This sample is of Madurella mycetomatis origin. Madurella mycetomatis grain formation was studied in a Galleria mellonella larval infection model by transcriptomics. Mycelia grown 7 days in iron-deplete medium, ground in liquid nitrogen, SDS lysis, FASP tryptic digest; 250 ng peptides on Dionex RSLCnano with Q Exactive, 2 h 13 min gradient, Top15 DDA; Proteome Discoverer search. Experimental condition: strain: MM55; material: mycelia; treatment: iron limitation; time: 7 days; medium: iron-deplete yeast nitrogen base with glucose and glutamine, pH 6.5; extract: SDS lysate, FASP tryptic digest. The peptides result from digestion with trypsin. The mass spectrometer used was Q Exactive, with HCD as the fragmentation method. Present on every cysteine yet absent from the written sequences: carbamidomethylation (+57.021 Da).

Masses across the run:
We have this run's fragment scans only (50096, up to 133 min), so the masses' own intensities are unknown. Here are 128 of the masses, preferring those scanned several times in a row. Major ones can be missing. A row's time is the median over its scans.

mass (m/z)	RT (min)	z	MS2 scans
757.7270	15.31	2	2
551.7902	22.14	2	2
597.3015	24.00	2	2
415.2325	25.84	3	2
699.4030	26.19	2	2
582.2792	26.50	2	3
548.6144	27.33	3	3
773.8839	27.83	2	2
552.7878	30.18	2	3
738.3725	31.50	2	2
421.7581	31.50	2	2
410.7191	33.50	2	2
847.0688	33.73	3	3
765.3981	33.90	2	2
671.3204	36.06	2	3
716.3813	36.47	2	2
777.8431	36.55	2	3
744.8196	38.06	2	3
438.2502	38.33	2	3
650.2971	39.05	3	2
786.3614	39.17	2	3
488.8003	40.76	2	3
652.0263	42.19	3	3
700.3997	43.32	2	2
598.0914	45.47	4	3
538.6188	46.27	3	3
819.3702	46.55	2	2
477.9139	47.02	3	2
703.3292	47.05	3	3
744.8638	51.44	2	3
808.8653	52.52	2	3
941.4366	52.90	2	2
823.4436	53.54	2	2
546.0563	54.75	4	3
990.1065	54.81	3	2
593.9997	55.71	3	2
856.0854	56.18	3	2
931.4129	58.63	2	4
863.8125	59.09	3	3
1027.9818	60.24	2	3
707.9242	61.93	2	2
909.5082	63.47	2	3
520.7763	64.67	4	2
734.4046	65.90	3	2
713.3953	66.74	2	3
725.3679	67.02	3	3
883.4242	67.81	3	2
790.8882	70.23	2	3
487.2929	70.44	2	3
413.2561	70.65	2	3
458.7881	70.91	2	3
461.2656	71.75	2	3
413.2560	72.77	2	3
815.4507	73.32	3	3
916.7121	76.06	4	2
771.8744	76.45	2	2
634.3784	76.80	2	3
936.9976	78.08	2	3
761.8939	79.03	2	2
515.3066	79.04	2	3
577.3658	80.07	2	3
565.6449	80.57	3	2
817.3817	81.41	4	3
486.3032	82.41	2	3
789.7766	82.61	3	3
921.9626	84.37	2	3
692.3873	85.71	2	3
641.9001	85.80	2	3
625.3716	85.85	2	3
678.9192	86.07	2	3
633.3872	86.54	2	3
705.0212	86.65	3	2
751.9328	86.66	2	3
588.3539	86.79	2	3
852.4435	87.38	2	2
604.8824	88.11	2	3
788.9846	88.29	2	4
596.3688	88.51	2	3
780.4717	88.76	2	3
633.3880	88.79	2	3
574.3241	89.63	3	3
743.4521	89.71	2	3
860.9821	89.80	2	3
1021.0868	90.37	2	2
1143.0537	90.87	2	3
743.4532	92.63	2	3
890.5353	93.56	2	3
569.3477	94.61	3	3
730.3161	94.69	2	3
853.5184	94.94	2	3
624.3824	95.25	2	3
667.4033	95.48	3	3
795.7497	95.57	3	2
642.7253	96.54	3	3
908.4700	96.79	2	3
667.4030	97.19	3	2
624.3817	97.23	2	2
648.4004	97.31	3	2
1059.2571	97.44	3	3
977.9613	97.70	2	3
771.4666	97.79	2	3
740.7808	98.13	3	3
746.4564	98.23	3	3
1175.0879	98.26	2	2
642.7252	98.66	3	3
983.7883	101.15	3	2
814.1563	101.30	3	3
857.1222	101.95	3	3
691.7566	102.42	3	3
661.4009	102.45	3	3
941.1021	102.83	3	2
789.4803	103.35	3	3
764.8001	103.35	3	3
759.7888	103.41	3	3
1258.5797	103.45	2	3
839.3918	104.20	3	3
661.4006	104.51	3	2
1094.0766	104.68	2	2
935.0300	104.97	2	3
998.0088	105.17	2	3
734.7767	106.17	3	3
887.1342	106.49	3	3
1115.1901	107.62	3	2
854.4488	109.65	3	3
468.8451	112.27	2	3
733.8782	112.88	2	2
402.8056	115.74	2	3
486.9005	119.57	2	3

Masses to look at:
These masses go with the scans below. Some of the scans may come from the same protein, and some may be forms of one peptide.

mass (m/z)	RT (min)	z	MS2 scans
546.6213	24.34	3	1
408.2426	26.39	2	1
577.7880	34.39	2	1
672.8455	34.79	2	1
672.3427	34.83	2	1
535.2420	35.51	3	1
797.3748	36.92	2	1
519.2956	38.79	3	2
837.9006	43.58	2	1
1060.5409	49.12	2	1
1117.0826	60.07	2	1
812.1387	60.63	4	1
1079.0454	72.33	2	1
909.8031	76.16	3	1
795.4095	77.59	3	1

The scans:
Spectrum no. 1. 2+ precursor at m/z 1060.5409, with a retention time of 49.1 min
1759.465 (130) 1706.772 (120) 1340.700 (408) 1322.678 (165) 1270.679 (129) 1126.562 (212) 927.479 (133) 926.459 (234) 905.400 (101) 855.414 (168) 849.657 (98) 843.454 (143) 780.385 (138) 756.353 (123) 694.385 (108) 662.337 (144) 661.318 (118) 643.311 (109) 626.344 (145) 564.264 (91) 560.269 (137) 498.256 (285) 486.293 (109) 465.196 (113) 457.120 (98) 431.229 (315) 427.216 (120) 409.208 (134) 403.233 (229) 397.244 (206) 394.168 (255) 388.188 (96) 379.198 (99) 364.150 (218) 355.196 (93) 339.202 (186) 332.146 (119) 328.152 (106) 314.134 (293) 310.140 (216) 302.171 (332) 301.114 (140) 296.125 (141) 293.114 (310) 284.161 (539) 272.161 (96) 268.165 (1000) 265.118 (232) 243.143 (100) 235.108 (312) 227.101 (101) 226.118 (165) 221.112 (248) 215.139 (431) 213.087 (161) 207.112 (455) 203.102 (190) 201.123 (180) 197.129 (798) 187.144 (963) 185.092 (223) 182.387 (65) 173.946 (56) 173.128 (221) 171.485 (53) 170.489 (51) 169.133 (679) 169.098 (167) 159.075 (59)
Assignments: y2 = 221.112, y7 = 780.385, b2 = 215.139, b3 = 302.171, b5 = 486.293, b8 = 843.454, b13 = 1340.700, y2-H2O = 203.102, y3-H2O = 332.146, b2-H2O = 197.129, b3-H2O = 284.161, b4-H2O = 397.244, b13-H2O = 1322.678, b13-NH3^2+ = 662.337, a2 = 187.144, int VAP = 268.165, int SIA = 272.161, int ADN = 301.114, int PET-H2O = 310.140, int PET = 328.152, int APVA = 339.202, int KPE = 355.196, int AYE = 364.150, int PETV = 427.216, int PVAY = 431.229, int AYET = 465.196, int PETVA = 498.256, int PVAYE = 560.269, int PVAYET = 661.318
Candidate peptides:
1. TISIADNKPETVAPVAYETT	fairly high, 90%
From: 60S ribosomal protein L21-A (MMYC01_208324, A0A175VYK7)

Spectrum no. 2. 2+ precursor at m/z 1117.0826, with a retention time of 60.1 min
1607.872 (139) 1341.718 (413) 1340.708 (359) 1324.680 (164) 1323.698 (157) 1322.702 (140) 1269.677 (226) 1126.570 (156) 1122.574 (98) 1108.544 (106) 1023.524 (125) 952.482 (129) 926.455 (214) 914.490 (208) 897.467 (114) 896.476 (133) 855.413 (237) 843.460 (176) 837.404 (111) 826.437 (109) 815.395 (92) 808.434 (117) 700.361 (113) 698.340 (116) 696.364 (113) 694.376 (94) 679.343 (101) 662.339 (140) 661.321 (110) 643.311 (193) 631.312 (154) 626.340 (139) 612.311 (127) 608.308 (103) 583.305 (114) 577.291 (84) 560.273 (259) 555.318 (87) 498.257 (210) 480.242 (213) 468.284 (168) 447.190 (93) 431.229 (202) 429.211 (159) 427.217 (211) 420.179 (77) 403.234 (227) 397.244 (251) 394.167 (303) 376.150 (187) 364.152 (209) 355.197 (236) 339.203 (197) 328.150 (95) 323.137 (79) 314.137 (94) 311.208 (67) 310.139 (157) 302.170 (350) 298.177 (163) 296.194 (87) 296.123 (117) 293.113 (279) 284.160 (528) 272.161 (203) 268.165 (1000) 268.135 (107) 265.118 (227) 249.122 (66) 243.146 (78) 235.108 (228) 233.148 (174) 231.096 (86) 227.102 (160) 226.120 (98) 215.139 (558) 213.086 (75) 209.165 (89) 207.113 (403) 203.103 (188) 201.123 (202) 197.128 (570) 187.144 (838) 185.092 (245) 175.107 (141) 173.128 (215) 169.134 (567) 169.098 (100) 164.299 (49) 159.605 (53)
Against scan 1, this peptide measures about 113.08 Da heavier. Recurring here: scan 1's b2, b3, b8 and b13.
Assignments: y2 = 233.148, b2 = 215.139, b3 = 302.170, b8 = 843.460, b12 = 1269.677, b13 = 1340.708, b16 = 1607.872, b2-H2O = 197.128, b3-H2O = 284.160, b4-H2O = 397.244, b5-H2O = 468.284, b6-H2O = 583.305, b7-NH3 = 698.340, b8-NH3 = 826.437, b11-NH3^2+ = 577.291, b12-H2O^2+ = 626.340, b13-H2O = 1322.702, b13-NH3 = 1323.698, b13-NH3^2+ = 662.339, a2 = 187.144, int VAP = 268.165, int SIA = 272.161, int PET-H2O = 310.139, int PET = 328.150, int APVA = 339.203, int KPE = 355.197, int AYE = 364.152, int PETV = 427.217, int ADNK = 429.211, int PVAY = 431.229, int PETVA = 498.257, int PVAYE = 560.273, int PVAYET = 661.321, b13 13C = 1341.718
Candidate peptides:
1. TISIADNKPETVAPVAYETTI	fairly high, 90%
From: 60S ribosomal protein L21-A (MMYC01_208324, A0A175VYK7)

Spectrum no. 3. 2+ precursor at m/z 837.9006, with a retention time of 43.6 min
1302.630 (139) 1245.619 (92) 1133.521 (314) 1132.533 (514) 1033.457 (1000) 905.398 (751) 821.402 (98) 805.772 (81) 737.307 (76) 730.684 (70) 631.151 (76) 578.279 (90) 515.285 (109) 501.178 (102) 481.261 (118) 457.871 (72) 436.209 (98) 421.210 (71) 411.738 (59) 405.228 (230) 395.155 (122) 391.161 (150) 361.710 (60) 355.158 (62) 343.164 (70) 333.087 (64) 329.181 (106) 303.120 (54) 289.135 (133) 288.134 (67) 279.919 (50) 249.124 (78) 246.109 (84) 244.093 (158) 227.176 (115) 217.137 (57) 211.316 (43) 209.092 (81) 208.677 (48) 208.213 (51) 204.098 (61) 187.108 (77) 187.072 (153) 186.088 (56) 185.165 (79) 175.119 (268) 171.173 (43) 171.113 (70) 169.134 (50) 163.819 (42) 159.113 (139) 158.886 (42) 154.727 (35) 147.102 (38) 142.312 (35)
Assignments: y1 = 175.119, y3 = 405.228, y6 = 737.307, y8 = 905.398, y10 = 1033.457, y11 = 1132.533, y12 = 1245.619, y13 = 1302.630, b2 = 187.108, y2-NH3 = 289.135, b4-H2O = 355.158, a2 = 159.113, int GL = 171.113, int GE = 187.072, int GEG = 244.093, int CGD = 333.087, int VGEG = 343.164, int PACGD = 501.178
Candidate peptides:
1. SVGEGLVGAPACGDVMR	high, 99%
From: Iron-sulfur cluster assembly protein (MMYC01_202180, A0A175WBG9)

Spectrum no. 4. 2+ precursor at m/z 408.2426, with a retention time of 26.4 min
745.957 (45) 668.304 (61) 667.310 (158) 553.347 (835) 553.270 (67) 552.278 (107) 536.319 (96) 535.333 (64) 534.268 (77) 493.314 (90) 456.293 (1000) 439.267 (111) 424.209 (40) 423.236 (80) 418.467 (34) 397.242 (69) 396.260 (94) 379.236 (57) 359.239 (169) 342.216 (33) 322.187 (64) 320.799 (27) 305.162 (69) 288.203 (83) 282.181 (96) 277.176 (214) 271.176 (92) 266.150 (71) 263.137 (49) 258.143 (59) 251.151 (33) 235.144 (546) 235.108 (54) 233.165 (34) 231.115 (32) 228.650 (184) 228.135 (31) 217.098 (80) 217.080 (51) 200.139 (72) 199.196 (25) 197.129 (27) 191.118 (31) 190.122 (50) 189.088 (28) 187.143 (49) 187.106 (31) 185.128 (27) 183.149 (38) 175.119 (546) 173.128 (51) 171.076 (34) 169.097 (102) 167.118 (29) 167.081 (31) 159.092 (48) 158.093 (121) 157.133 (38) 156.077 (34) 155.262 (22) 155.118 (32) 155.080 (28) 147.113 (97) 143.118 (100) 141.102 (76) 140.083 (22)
Assignments: y1 = 175.119, y2 = 288.203, y3 = 359.239, y4 = 456.293, y4^2+ = 228.650, y5 = 553.347, y5^2+ = 277.176, b2 = 263.137, y1-NH3 = 158.093, y2-NH3 = 271.176, y3-NH3 = 342.216, y4-NH3 = 439.267, y5-NH3 = 536.319, a2 = 235.144, int PA-CO = 141.102, int AL-CO = 157.133, int PA = 169.097, int AL = 185.128, int VP = 197.129, int PPA = 266.150, int PAL = 282.181, int PPAL = 379.236
Candidate peptides:
1. YVPPALR	high, 99%
From: Eukaryotic translation initiation factor 3 subunit G (TIF35, A0A175W770)

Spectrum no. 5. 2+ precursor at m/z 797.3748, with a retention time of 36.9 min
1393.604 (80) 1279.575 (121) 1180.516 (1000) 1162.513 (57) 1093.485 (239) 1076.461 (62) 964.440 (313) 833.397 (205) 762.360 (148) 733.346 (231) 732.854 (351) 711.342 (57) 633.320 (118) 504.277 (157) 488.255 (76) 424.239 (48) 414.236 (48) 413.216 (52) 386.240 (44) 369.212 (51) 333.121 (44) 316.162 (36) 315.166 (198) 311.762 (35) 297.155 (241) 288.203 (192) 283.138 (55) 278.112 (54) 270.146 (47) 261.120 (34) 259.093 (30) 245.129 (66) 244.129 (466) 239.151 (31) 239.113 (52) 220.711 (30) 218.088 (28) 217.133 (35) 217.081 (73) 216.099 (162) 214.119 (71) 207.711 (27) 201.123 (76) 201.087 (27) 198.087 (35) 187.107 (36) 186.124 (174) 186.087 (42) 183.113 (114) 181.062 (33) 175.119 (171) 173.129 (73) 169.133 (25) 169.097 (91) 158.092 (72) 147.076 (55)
Assignments: y1 = 175.119, y2 = 288.203, y4 = 504.277, y5 = 633.320, y6 = 762.360, y7 = 833.397, y8 = 964.440, y9 = 1093.485, y10 = 1180.516, y11 = 1279.575, b2 = 201.123, b3 = 315.166, b4 = 414.236, y1-NH3 = 158.092, y9-NH3 = 1076.461, y10-H2O = 1162.513, b2-H2O = 183.113, b3-H2O = 297.155, a2 = 173.129, a4 = 386.240, int VS-H2O = 169.097, int NV-CO = 186.124, int VS = 187.107, int TN-H2O = 198.087, int AE = 201.087, int NV = 214.119, int TN = 216.099, int SE = 217.081, int EE = 259.093
Candidate peptides:
1. VTNVSEMAEESELR	high, 99%
From: Eukaryotic translation initiation factor 3 subunit G (TIF35, A0A175W770)

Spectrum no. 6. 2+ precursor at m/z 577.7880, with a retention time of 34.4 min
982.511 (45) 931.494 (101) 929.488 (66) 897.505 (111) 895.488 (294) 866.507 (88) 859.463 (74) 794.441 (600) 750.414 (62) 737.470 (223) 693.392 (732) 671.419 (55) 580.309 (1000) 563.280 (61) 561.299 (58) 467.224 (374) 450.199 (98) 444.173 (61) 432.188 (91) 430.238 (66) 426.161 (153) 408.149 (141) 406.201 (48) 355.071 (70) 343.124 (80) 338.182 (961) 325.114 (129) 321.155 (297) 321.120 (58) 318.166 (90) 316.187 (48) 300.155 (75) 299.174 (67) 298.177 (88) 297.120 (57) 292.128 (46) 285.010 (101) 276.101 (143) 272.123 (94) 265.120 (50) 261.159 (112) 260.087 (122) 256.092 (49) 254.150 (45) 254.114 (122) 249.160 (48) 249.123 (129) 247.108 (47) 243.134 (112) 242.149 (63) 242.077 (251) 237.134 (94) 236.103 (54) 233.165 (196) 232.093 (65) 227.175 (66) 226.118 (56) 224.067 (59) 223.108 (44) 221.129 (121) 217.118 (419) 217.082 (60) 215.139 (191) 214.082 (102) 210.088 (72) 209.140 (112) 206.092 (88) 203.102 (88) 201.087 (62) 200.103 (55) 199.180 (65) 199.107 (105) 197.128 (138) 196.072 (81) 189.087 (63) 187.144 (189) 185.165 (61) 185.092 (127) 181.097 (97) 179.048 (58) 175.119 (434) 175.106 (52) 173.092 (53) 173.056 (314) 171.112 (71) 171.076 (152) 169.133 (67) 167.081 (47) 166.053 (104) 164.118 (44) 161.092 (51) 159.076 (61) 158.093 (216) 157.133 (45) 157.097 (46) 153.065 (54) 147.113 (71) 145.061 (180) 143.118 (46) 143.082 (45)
Assignments: y1 = 175.119, y2 = 338.182, y3 = 467.224, y4 = 580.309, y5 = 693.392, y6 = 794.441, y7 = 895.488, y8 = 982.511, b2 = 173.056, b3 = 260.087, y1-NH3 = 158.093, y2-NH3 = 321.155, y3-NH3 = 450.199, y4-NH3 = 563.280, b3-H2O = 242.077, b4-H2O = 343.124, b5-H2O = 444.173, a2 = 145.061, a3 = 232.093, int ST-CO = 161.092, int ST-H2O = 171.076, int TT-CO = 175.106, int TT-H2O = 185.092, int TI-CO = 187.144, int ST = 189.087, int TI-H2O = 197.128, int II-CO = 199.180, int TT = 203.102, int TI = 215.139, int II = 227.175, int IE = 243.134, int TTI-H2O = 298.177, int TTI = 316.187
Candidate peptides:
1. DGSTTIIEYR	high, 99%
From: Eukaryotic translation initiation factor 3 subunit G (TIF35, A0A175W770)

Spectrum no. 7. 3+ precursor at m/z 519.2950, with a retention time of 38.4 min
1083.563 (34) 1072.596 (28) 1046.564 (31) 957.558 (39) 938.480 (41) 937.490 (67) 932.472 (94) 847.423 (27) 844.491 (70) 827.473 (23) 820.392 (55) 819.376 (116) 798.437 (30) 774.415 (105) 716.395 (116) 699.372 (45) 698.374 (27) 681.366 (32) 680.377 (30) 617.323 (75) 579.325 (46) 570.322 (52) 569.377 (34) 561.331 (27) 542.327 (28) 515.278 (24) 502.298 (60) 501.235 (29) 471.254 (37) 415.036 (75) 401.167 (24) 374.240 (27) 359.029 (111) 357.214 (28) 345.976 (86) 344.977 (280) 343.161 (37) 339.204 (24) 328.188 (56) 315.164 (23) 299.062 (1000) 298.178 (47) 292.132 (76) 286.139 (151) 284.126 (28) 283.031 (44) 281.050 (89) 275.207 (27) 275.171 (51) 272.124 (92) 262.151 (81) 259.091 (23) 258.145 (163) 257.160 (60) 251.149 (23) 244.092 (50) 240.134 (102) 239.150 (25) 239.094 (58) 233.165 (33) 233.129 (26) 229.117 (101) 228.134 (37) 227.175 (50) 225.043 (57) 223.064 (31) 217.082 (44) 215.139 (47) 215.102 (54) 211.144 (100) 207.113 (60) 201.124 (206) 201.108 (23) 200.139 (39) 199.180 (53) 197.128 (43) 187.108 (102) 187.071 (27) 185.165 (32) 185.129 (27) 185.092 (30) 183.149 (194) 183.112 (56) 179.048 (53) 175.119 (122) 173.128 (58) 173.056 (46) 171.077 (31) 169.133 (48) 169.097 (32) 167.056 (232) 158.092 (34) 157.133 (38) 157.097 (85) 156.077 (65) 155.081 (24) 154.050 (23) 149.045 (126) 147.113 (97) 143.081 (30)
Assignments: y1 = 147.113, y2 = 275.171, y3 = 374.240, y5 = 502.298, y6 = 617.323, y7 = 716.395, y8 = 844.491, y10 = 1072.596, b2 = 157.097, b3 = 272.124, y2-H2O = 257.160, y2-NH3 = 258.145, y3-NH3 = 357.214, y7-NH3 = 699.372
Candidate peptides:
1. VGDIVDIKVN(+0.98)GAVQK	fairly high, 90%
From: 60S ribosomal protein L21-A (MMYC01_208324, A0A175VYK7)

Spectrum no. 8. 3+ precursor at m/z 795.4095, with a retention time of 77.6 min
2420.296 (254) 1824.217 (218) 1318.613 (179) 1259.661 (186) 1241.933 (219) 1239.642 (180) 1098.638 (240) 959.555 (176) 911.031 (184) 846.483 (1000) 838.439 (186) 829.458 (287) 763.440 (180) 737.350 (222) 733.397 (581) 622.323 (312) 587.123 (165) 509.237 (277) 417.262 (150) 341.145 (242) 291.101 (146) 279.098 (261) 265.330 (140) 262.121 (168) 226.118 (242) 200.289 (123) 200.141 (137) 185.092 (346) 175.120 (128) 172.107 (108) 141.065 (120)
Assignments: y6 = 733.397, y7 = 846.483, y8 = 959.555, y11 = 1259.661, b4 = 341.145, b6 = 509.237, b7 = 622.323, b8 = 737.350, y7-NH3 = 829.458, a2 = 185.092, int PAG = 226.118, int IFR = 417.262
Candidate peptides:
1. DPAGPALDTTSVGENIIFRPSIN	fairly high, 90%
From: Eukaryotic translation initiation factor 3 subunit G (TIF35, A0A175W770)

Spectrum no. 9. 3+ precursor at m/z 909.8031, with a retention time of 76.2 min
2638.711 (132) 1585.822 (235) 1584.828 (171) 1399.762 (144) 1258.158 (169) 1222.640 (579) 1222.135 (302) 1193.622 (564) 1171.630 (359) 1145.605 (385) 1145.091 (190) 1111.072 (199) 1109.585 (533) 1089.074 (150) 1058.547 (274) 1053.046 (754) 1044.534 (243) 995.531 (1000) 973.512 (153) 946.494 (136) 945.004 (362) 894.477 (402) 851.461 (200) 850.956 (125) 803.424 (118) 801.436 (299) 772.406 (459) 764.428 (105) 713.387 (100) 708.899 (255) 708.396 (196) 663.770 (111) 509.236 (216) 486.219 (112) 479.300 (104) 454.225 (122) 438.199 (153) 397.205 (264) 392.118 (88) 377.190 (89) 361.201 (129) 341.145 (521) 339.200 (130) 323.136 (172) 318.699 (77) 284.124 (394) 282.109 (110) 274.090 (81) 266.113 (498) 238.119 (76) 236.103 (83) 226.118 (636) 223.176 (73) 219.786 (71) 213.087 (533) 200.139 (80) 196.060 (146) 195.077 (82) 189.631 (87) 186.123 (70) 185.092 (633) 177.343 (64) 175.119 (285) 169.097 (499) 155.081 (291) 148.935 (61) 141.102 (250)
Assignments: y1 = 175.119, y2 = 361.201, y6 = 772.406, y11^2+ = 708.396, y13^2+ = 801.436, y14^2+ = 850.956, y15^2+ = 894.477, y16^2+ = 945.004, y17^2+ = 995.531, y18^2+ = 1053.046, y19^2+ = 1109.585, y20^2+ = 1145.091, y21^2+ = 1193.622, y22^2+ = 1222.135, b2 = 213.087, b3 = 284.124, b4 = 341.145, b5 = 438.199, b6 = 509.236, y8-NH3 = 1058.547, y9-NH3 = 1171.630, y13-NH3 = 1584.828, y18-NH3^2+ = 1044.534, b2-H2O = 195.077, b3-H2O = 266.113, b4-H2O = 323.136, a2 = 185.092, int PA-CO = 141.102, int GP = 155.081, int PA = 169.097, int PAG = 226.118, int GPAL = 339.200, int PALD = 397.205, y11^2+ 13C = 708.899, y14^2+ 13C = 851.461, y22^2+ 13C = 1222.640, y13-NH3 13C = 1585.822
Candidate peptides:
1. DPAGPALDTTSVGENIIFRPSINWR picked at isotope +1	high, 99%
From: Eukaryotic translation initiation factor 3 subunit G (TIF35, A0A175W770)

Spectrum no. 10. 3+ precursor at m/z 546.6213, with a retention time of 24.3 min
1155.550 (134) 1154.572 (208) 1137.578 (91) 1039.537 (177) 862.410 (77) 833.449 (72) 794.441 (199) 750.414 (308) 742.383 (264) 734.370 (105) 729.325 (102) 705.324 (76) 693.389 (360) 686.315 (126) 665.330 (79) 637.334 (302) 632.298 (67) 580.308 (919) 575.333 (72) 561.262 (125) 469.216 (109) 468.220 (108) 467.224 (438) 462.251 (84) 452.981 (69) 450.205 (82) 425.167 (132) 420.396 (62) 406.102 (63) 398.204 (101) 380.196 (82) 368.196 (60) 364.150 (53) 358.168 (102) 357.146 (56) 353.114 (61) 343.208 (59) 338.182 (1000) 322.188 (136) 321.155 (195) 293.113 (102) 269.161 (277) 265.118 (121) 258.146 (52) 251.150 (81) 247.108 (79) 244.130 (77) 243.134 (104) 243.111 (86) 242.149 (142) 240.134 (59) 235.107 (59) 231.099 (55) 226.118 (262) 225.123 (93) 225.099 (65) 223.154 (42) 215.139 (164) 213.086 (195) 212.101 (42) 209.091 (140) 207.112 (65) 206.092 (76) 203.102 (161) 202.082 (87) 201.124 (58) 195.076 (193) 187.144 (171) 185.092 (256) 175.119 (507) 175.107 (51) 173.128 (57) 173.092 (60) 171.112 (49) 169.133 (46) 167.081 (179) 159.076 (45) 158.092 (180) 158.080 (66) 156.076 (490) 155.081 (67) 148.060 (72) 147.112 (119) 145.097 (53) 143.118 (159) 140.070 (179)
Compared with scan 6, the neutral mass is about 483.28 Da heavier. The peaks in common include scan 6's y1, y2, y3, y4, y5 and y6.
Assignments: y1 = 175.119, y2 = 338.182, y3 = 467.224, y4 = 580.308, y5 = 693.389, y6 = 794.441, y9 = 1039.537, y10 = 1154.572, b2 = 242.149, y1-NH3 = 158.092, y2-NH3 = 321.155, y3-NH3 = 450.205, b2-NH3 = 225.123
Candidate peptides:
1. IQNKDGSTTIIEYR	high, 99%
From: Eukaryotic translation initiation factor 3 subunit G (TIF35, A0A175W770)

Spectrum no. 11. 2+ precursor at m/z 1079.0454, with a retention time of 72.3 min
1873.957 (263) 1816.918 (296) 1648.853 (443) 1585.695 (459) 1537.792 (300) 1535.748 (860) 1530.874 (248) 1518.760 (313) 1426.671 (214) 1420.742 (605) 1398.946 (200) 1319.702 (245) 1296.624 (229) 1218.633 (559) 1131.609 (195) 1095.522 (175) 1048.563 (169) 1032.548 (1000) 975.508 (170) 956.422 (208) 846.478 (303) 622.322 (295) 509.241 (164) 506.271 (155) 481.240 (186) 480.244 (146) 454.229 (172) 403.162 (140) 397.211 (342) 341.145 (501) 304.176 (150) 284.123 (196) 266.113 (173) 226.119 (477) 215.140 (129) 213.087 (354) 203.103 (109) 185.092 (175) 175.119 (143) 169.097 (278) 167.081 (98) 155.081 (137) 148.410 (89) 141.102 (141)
Relative to scan 8, the neutral mass is about 227.13 Da lighter. Recurring here: scan 8's b4, b6 and b7. Moved by the same mass: scan 8's y6 to 506.271 (y4 here), y11 to 1032.548 (y9 here).
Assignments: y2 = 203.103, y4 = 506.271, y7 = 846.478, y8 = 975.508, y9 = 1032.548, y10 = 1131.609, y11 = 1218.633, y12 = 1319.702, y13 = 1420.742, y14 = 1535.748, y15 = 1648.853, y17 = 1816.918, y18 = 1873.957, b2 = 213.087, b3 = 284.123, b4 = 341.145, b6 = 509.241, b7 = 622.322, y14-NH3 = 1518.760, b3-H2O = 266.113, a2 = 185.092, a6 = 481.240, int PA-CO = 141.102, int GP = 155.081, int PA = 169.097, int PAG = 226.119, int FR = 304.176, int PALD = 397.211
Candidate peptides:
1. DPAGPALDTTSVGENIIFRPS	high, 99%
From: Eukaryotic translation initiation factor 3 subunit G (TIF35, A0A175W770)

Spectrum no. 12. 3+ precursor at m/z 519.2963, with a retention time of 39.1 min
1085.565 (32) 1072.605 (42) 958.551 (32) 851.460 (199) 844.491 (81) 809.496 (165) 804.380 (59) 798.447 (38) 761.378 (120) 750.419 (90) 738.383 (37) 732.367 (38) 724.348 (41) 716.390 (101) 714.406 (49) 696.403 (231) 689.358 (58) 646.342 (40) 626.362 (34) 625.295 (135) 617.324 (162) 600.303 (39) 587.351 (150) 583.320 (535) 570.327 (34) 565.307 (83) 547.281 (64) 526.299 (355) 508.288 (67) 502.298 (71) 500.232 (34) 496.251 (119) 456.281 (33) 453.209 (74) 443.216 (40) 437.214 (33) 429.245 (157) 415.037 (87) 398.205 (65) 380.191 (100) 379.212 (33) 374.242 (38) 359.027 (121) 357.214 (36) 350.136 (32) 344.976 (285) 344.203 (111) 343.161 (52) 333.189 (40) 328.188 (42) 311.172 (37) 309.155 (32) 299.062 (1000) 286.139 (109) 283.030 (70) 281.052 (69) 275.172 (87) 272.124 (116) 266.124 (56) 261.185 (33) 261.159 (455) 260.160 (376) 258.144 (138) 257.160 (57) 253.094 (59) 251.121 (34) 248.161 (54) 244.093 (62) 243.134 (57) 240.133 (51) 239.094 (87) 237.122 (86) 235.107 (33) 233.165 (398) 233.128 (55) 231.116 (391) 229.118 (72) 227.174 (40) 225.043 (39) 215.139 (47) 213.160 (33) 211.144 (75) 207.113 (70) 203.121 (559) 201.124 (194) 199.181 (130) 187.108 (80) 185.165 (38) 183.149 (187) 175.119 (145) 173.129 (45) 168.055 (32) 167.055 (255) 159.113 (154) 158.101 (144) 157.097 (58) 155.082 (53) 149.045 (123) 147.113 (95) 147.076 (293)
The same precursor as scan 7. The peaks in common include scan 7's y1, y2, y3, y5, y6, y7, y8 and y10.
Assignments: y1 = 147.113, y2 = 275.172, y3 = 374.242, y5 = 502.298, y6 = 617.324, y7 = 716.390, y8 = 844.491, y10 = 1072.605, b2 = 157.097, b3 = 272.124, y2-H2O = 257.160, y2-NH3 = 258.144, y3-NH3 = 357.214, y6-NH3 = 600.303
Candidate peptides:
1. VGDIVDIKVN(+0.98)GAVQK	fairly high, 90%
From: 60S ribosomal protein L21-A (MMYC01_208324, A0A175VYK7)

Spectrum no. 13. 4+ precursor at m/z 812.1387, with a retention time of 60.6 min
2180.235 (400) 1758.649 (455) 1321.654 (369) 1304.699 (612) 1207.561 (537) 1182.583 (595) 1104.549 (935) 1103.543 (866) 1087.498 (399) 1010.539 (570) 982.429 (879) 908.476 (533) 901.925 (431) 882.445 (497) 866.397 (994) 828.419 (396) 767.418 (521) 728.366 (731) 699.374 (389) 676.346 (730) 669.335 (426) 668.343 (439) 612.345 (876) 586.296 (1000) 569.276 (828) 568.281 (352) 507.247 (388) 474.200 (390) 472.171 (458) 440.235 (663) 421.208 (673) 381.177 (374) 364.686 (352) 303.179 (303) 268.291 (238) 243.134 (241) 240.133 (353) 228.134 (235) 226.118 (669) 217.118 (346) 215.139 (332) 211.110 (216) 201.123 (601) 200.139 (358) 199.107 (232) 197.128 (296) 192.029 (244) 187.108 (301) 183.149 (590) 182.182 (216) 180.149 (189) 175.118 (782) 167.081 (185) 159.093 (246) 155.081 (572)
Assignments: y1 = 175.118, y2 = 303.179, y3 = 440.235, y4 = 569.276, y5 = 668.343, y6 = 767.418, y7 = 882.445, y8 = 1010.539, y10 = 1182.583, y16^2+ = 866.397, y17^2+ = 901.925, y23^2+ = 1207.561, b2 = 228.134, b4 = 474.200, b2-NH3 = 211.110, b6-NH3 = 669.335, a2 = 200.139, int AGP = 226.118
Candidate peptides:
1. QVDMIVGSLAGPLCAGGGFCAGDKDVVEHQR picked at isotope +2	fairly high, 90%
From: serine C-palmitoyltransferase (MMYC01_201348, A0A175WF11)

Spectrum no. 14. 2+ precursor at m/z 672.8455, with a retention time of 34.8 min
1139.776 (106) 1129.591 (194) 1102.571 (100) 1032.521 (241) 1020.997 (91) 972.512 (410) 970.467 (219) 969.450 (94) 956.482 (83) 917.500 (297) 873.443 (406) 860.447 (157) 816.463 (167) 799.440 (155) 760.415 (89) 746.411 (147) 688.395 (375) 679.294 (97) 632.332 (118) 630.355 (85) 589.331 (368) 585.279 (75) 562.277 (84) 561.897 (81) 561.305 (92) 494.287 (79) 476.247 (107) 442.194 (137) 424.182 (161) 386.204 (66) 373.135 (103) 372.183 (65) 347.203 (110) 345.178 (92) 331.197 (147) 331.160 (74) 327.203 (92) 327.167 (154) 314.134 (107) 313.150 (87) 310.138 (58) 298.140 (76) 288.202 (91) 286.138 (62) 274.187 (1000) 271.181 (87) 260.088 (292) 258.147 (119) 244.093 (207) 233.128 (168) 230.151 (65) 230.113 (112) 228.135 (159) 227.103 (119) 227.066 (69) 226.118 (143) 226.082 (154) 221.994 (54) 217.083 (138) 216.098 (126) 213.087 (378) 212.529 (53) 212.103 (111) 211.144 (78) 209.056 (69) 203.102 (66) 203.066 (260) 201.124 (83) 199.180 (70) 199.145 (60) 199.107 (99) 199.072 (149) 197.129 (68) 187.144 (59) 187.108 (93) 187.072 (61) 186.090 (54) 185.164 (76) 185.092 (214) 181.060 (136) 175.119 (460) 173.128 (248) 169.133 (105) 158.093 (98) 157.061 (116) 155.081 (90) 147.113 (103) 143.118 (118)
Assignments: y1 = 175.119, y2 = 274.187, y4 = 476.247, y5 = 589.331, y6 = 688.395, y7 = 816.463, y8 = 917.500, y9 = 1032.521, y10 = 1129.591, y1-NH3 = 158.093, y3-NH3 = 372.183, y7-NH3 = 799.440, a2 = 187.108, int PDT = 314.134, int PDTQ = 442.194
Candidate peptides:
1. VDPDTQVISDVR picked at isotope +1	high, 99%
From: Iron-sulfur cluster assembly protein (MMYC01_202180, A0A175WBG9)

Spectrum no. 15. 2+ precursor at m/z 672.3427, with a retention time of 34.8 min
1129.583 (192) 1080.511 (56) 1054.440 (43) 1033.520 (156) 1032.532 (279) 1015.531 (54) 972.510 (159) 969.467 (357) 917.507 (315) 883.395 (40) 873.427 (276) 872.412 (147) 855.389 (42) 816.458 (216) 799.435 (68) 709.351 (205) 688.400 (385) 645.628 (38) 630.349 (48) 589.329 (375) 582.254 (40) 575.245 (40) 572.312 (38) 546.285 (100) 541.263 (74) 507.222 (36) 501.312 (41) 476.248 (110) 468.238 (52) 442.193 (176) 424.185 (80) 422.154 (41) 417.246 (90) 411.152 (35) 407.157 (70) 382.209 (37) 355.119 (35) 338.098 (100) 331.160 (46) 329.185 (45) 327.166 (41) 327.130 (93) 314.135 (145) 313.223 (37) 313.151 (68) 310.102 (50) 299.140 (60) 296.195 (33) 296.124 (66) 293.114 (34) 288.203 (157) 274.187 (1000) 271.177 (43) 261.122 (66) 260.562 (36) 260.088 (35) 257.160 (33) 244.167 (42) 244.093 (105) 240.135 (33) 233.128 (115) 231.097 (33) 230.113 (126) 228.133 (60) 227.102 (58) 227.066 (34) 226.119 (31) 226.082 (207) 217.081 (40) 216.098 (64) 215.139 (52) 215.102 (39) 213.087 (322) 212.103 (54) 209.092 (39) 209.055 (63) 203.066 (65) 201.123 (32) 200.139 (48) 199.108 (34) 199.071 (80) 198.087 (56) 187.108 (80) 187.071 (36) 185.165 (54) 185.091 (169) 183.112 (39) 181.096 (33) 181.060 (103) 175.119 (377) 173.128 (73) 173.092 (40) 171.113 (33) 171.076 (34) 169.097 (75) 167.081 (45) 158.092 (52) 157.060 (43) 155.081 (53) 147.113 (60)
Assignments: y1 = 175.119, y2 = 274.187, y4 = 476.248, y5 = 589.329, y6 = 688.400, y7 = 816.458, y8 = 917.507, y9 = 1032.532, y10 = 1129.583, b2 = 215.102, y1-NH3 = 158.092, y2-NH3 = 257.160, y7-NH3 = 799.435, a2 = 187.108, int PDT-H2O = 296.124, int PDT = 314.135, int TQV = 329.185, int PDTQ = 442.193, int PDTQV = 541.263
Candidate peptides:
1. VDPDTQVISDVR	high, 99%
From: Iron-sulfur cluster assembly protein (MMYC01_202180, A0A175WBG9)
Looks chimeric with: ENEPYYEELR [z=2] - b2 = 244.093, y2 = 288.203, y3 = 417.246, y4 = 546.285, y5 = 709.351, y6 = 872.412, y7 = 969.467

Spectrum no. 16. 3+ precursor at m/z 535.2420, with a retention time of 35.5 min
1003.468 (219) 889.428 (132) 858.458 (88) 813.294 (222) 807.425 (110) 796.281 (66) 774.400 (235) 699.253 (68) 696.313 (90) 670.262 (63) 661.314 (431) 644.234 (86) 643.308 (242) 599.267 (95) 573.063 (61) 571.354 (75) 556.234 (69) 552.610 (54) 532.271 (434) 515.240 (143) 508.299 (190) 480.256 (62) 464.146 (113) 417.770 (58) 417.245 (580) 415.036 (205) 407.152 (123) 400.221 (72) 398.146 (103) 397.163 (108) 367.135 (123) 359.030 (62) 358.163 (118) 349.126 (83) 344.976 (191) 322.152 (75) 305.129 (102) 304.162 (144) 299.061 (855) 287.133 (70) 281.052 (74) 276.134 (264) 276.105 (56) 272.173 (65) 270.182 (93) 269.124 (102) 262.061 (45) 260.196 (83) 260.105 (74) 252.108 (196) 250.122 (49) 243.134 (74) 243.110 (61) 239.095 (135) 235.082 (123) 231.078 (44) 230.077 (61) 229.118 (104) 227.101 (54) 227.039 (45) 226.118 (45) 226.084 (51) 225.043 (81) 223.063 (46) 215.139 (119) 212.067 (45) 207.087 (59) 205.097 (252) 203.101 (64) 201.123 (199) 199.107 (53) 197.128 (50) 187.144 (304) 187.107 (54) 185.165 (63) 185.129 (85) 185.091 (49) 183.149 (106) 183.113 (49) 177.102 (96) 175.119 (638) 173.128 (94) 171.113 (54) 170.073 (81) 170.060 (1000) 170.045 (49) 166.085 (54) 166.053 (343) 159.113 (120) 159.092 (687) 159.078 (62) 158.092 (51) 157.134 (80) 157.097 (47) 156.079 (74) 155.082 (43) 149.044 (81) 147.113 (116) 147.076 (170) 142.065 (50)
Assignments: y1 = 175.119, y2 = 304.162, y3 = 417.245, y4 = 532.271, y5 = 661.314, y6 = 774.400, y7 = 889.428, y8 = 1003.468, y1-NH3 = 158.092, y2-NH3 = 287.133, y3-NH3 = 400.221, y4-NH3 = 515.240, y5-H2O = 643.308, b6-NH3 = 813.294, b6-NH3^2+ = 407.152, a2 = 322.152, int DLE = 358.163, int HND = 367.135, imm W = 159.092
Candidate peptides:
1. WYNHNDLEDLER	high, 99%
From: serine C-palmitoyltransferase (MMYC01_201348, A0A175WF11)

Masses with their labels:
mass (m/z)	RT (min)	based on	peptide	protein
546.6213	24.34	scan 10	IQNKDGSTTIIEYR	TIF35
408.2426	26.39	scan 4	YVPPALR	TIF35
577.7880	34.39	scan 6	DGSTTIIEYR	TIF35
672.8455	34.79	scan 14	VDPDTQVISDVR picked at isotope +1	Iron-sulfur cluster assembly protein (A0A175WBG9)
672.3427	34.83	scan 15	VDPDTQVISDVR	Iron-sulfur cluster assembly protein (A0A175WBG9)
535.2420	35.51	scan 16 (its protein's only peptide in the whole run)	WYNHNDLEDLER	serine C-palmitoyltransferase (A0A175WF11) (rests on one peptide)
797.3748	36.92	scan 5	VTNVSEMAEESELR	TIF35
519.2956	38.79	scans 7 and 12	VGDIVDIKVN(+0.98)GAVQK	60S ribosomal protein L21-A (A0A175VYK7)
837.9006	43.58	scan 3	SVGEGLVGAPACGDVMR	Iron-sulfur cluster assembly protein (A0A175WBG9)
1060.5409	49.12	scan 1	TISIADNKPETVAPVAYETT	60S ribosomal protein L21-A (A0A175VYK7)
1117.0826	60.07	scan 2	TISIADNKPETVAPVAYETTI	60S ribosomal protein L21-A (A0A175VYK7)
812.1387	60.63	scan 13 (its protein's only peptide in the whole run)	QVDMIVGSLAGPLCAGGGFCAGDKDVVEHQR picked at isotope +2	serine C-palmitoyltransferase (A0A175WF11) (rests on one peptide)
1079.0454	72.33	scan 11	DPAGPALDTTSVGENIIFRPS	TIF35
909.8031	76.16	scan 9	DPAGPALDTTSVGENIIFRPSINWR picked at isotope +1	TIF35
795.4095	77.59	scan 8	DPAGPALDTTSVGENIIFRPSIN	TIF35

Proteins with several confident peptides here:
- Scans 1, 2, 7 and 12: 3 peptides of 60S ribosomal protein L21-A (MMYC01_208324, A0A175VYK7). These scans cover residues 36-50 and 140-160 of its 160 residues.
- Scans 3, 14 and 15: 2 peptides of Iron-sulfur cluster assembly protein (MMYC01_202180, A0A175WBG9). These scans cover residues 65-81 and 86-97 of its 185 residues.
- Scans 4, 5, 6, 8, 9, 10 and 11: 7 peptides of Eukaryotic translation initiation factor 3 subunit G (TIF35, A0A175W770). These scans cover residues 21-34, 76-100, 184-190 and 216-229 of its 292 residues.
- Scans 13 and 16: 2 peptides of serine C-palmitoyltransferase (MMYC01_201348, A0A175WF11). These scans cover residues 227-238 and 314-344 of its 513 residues.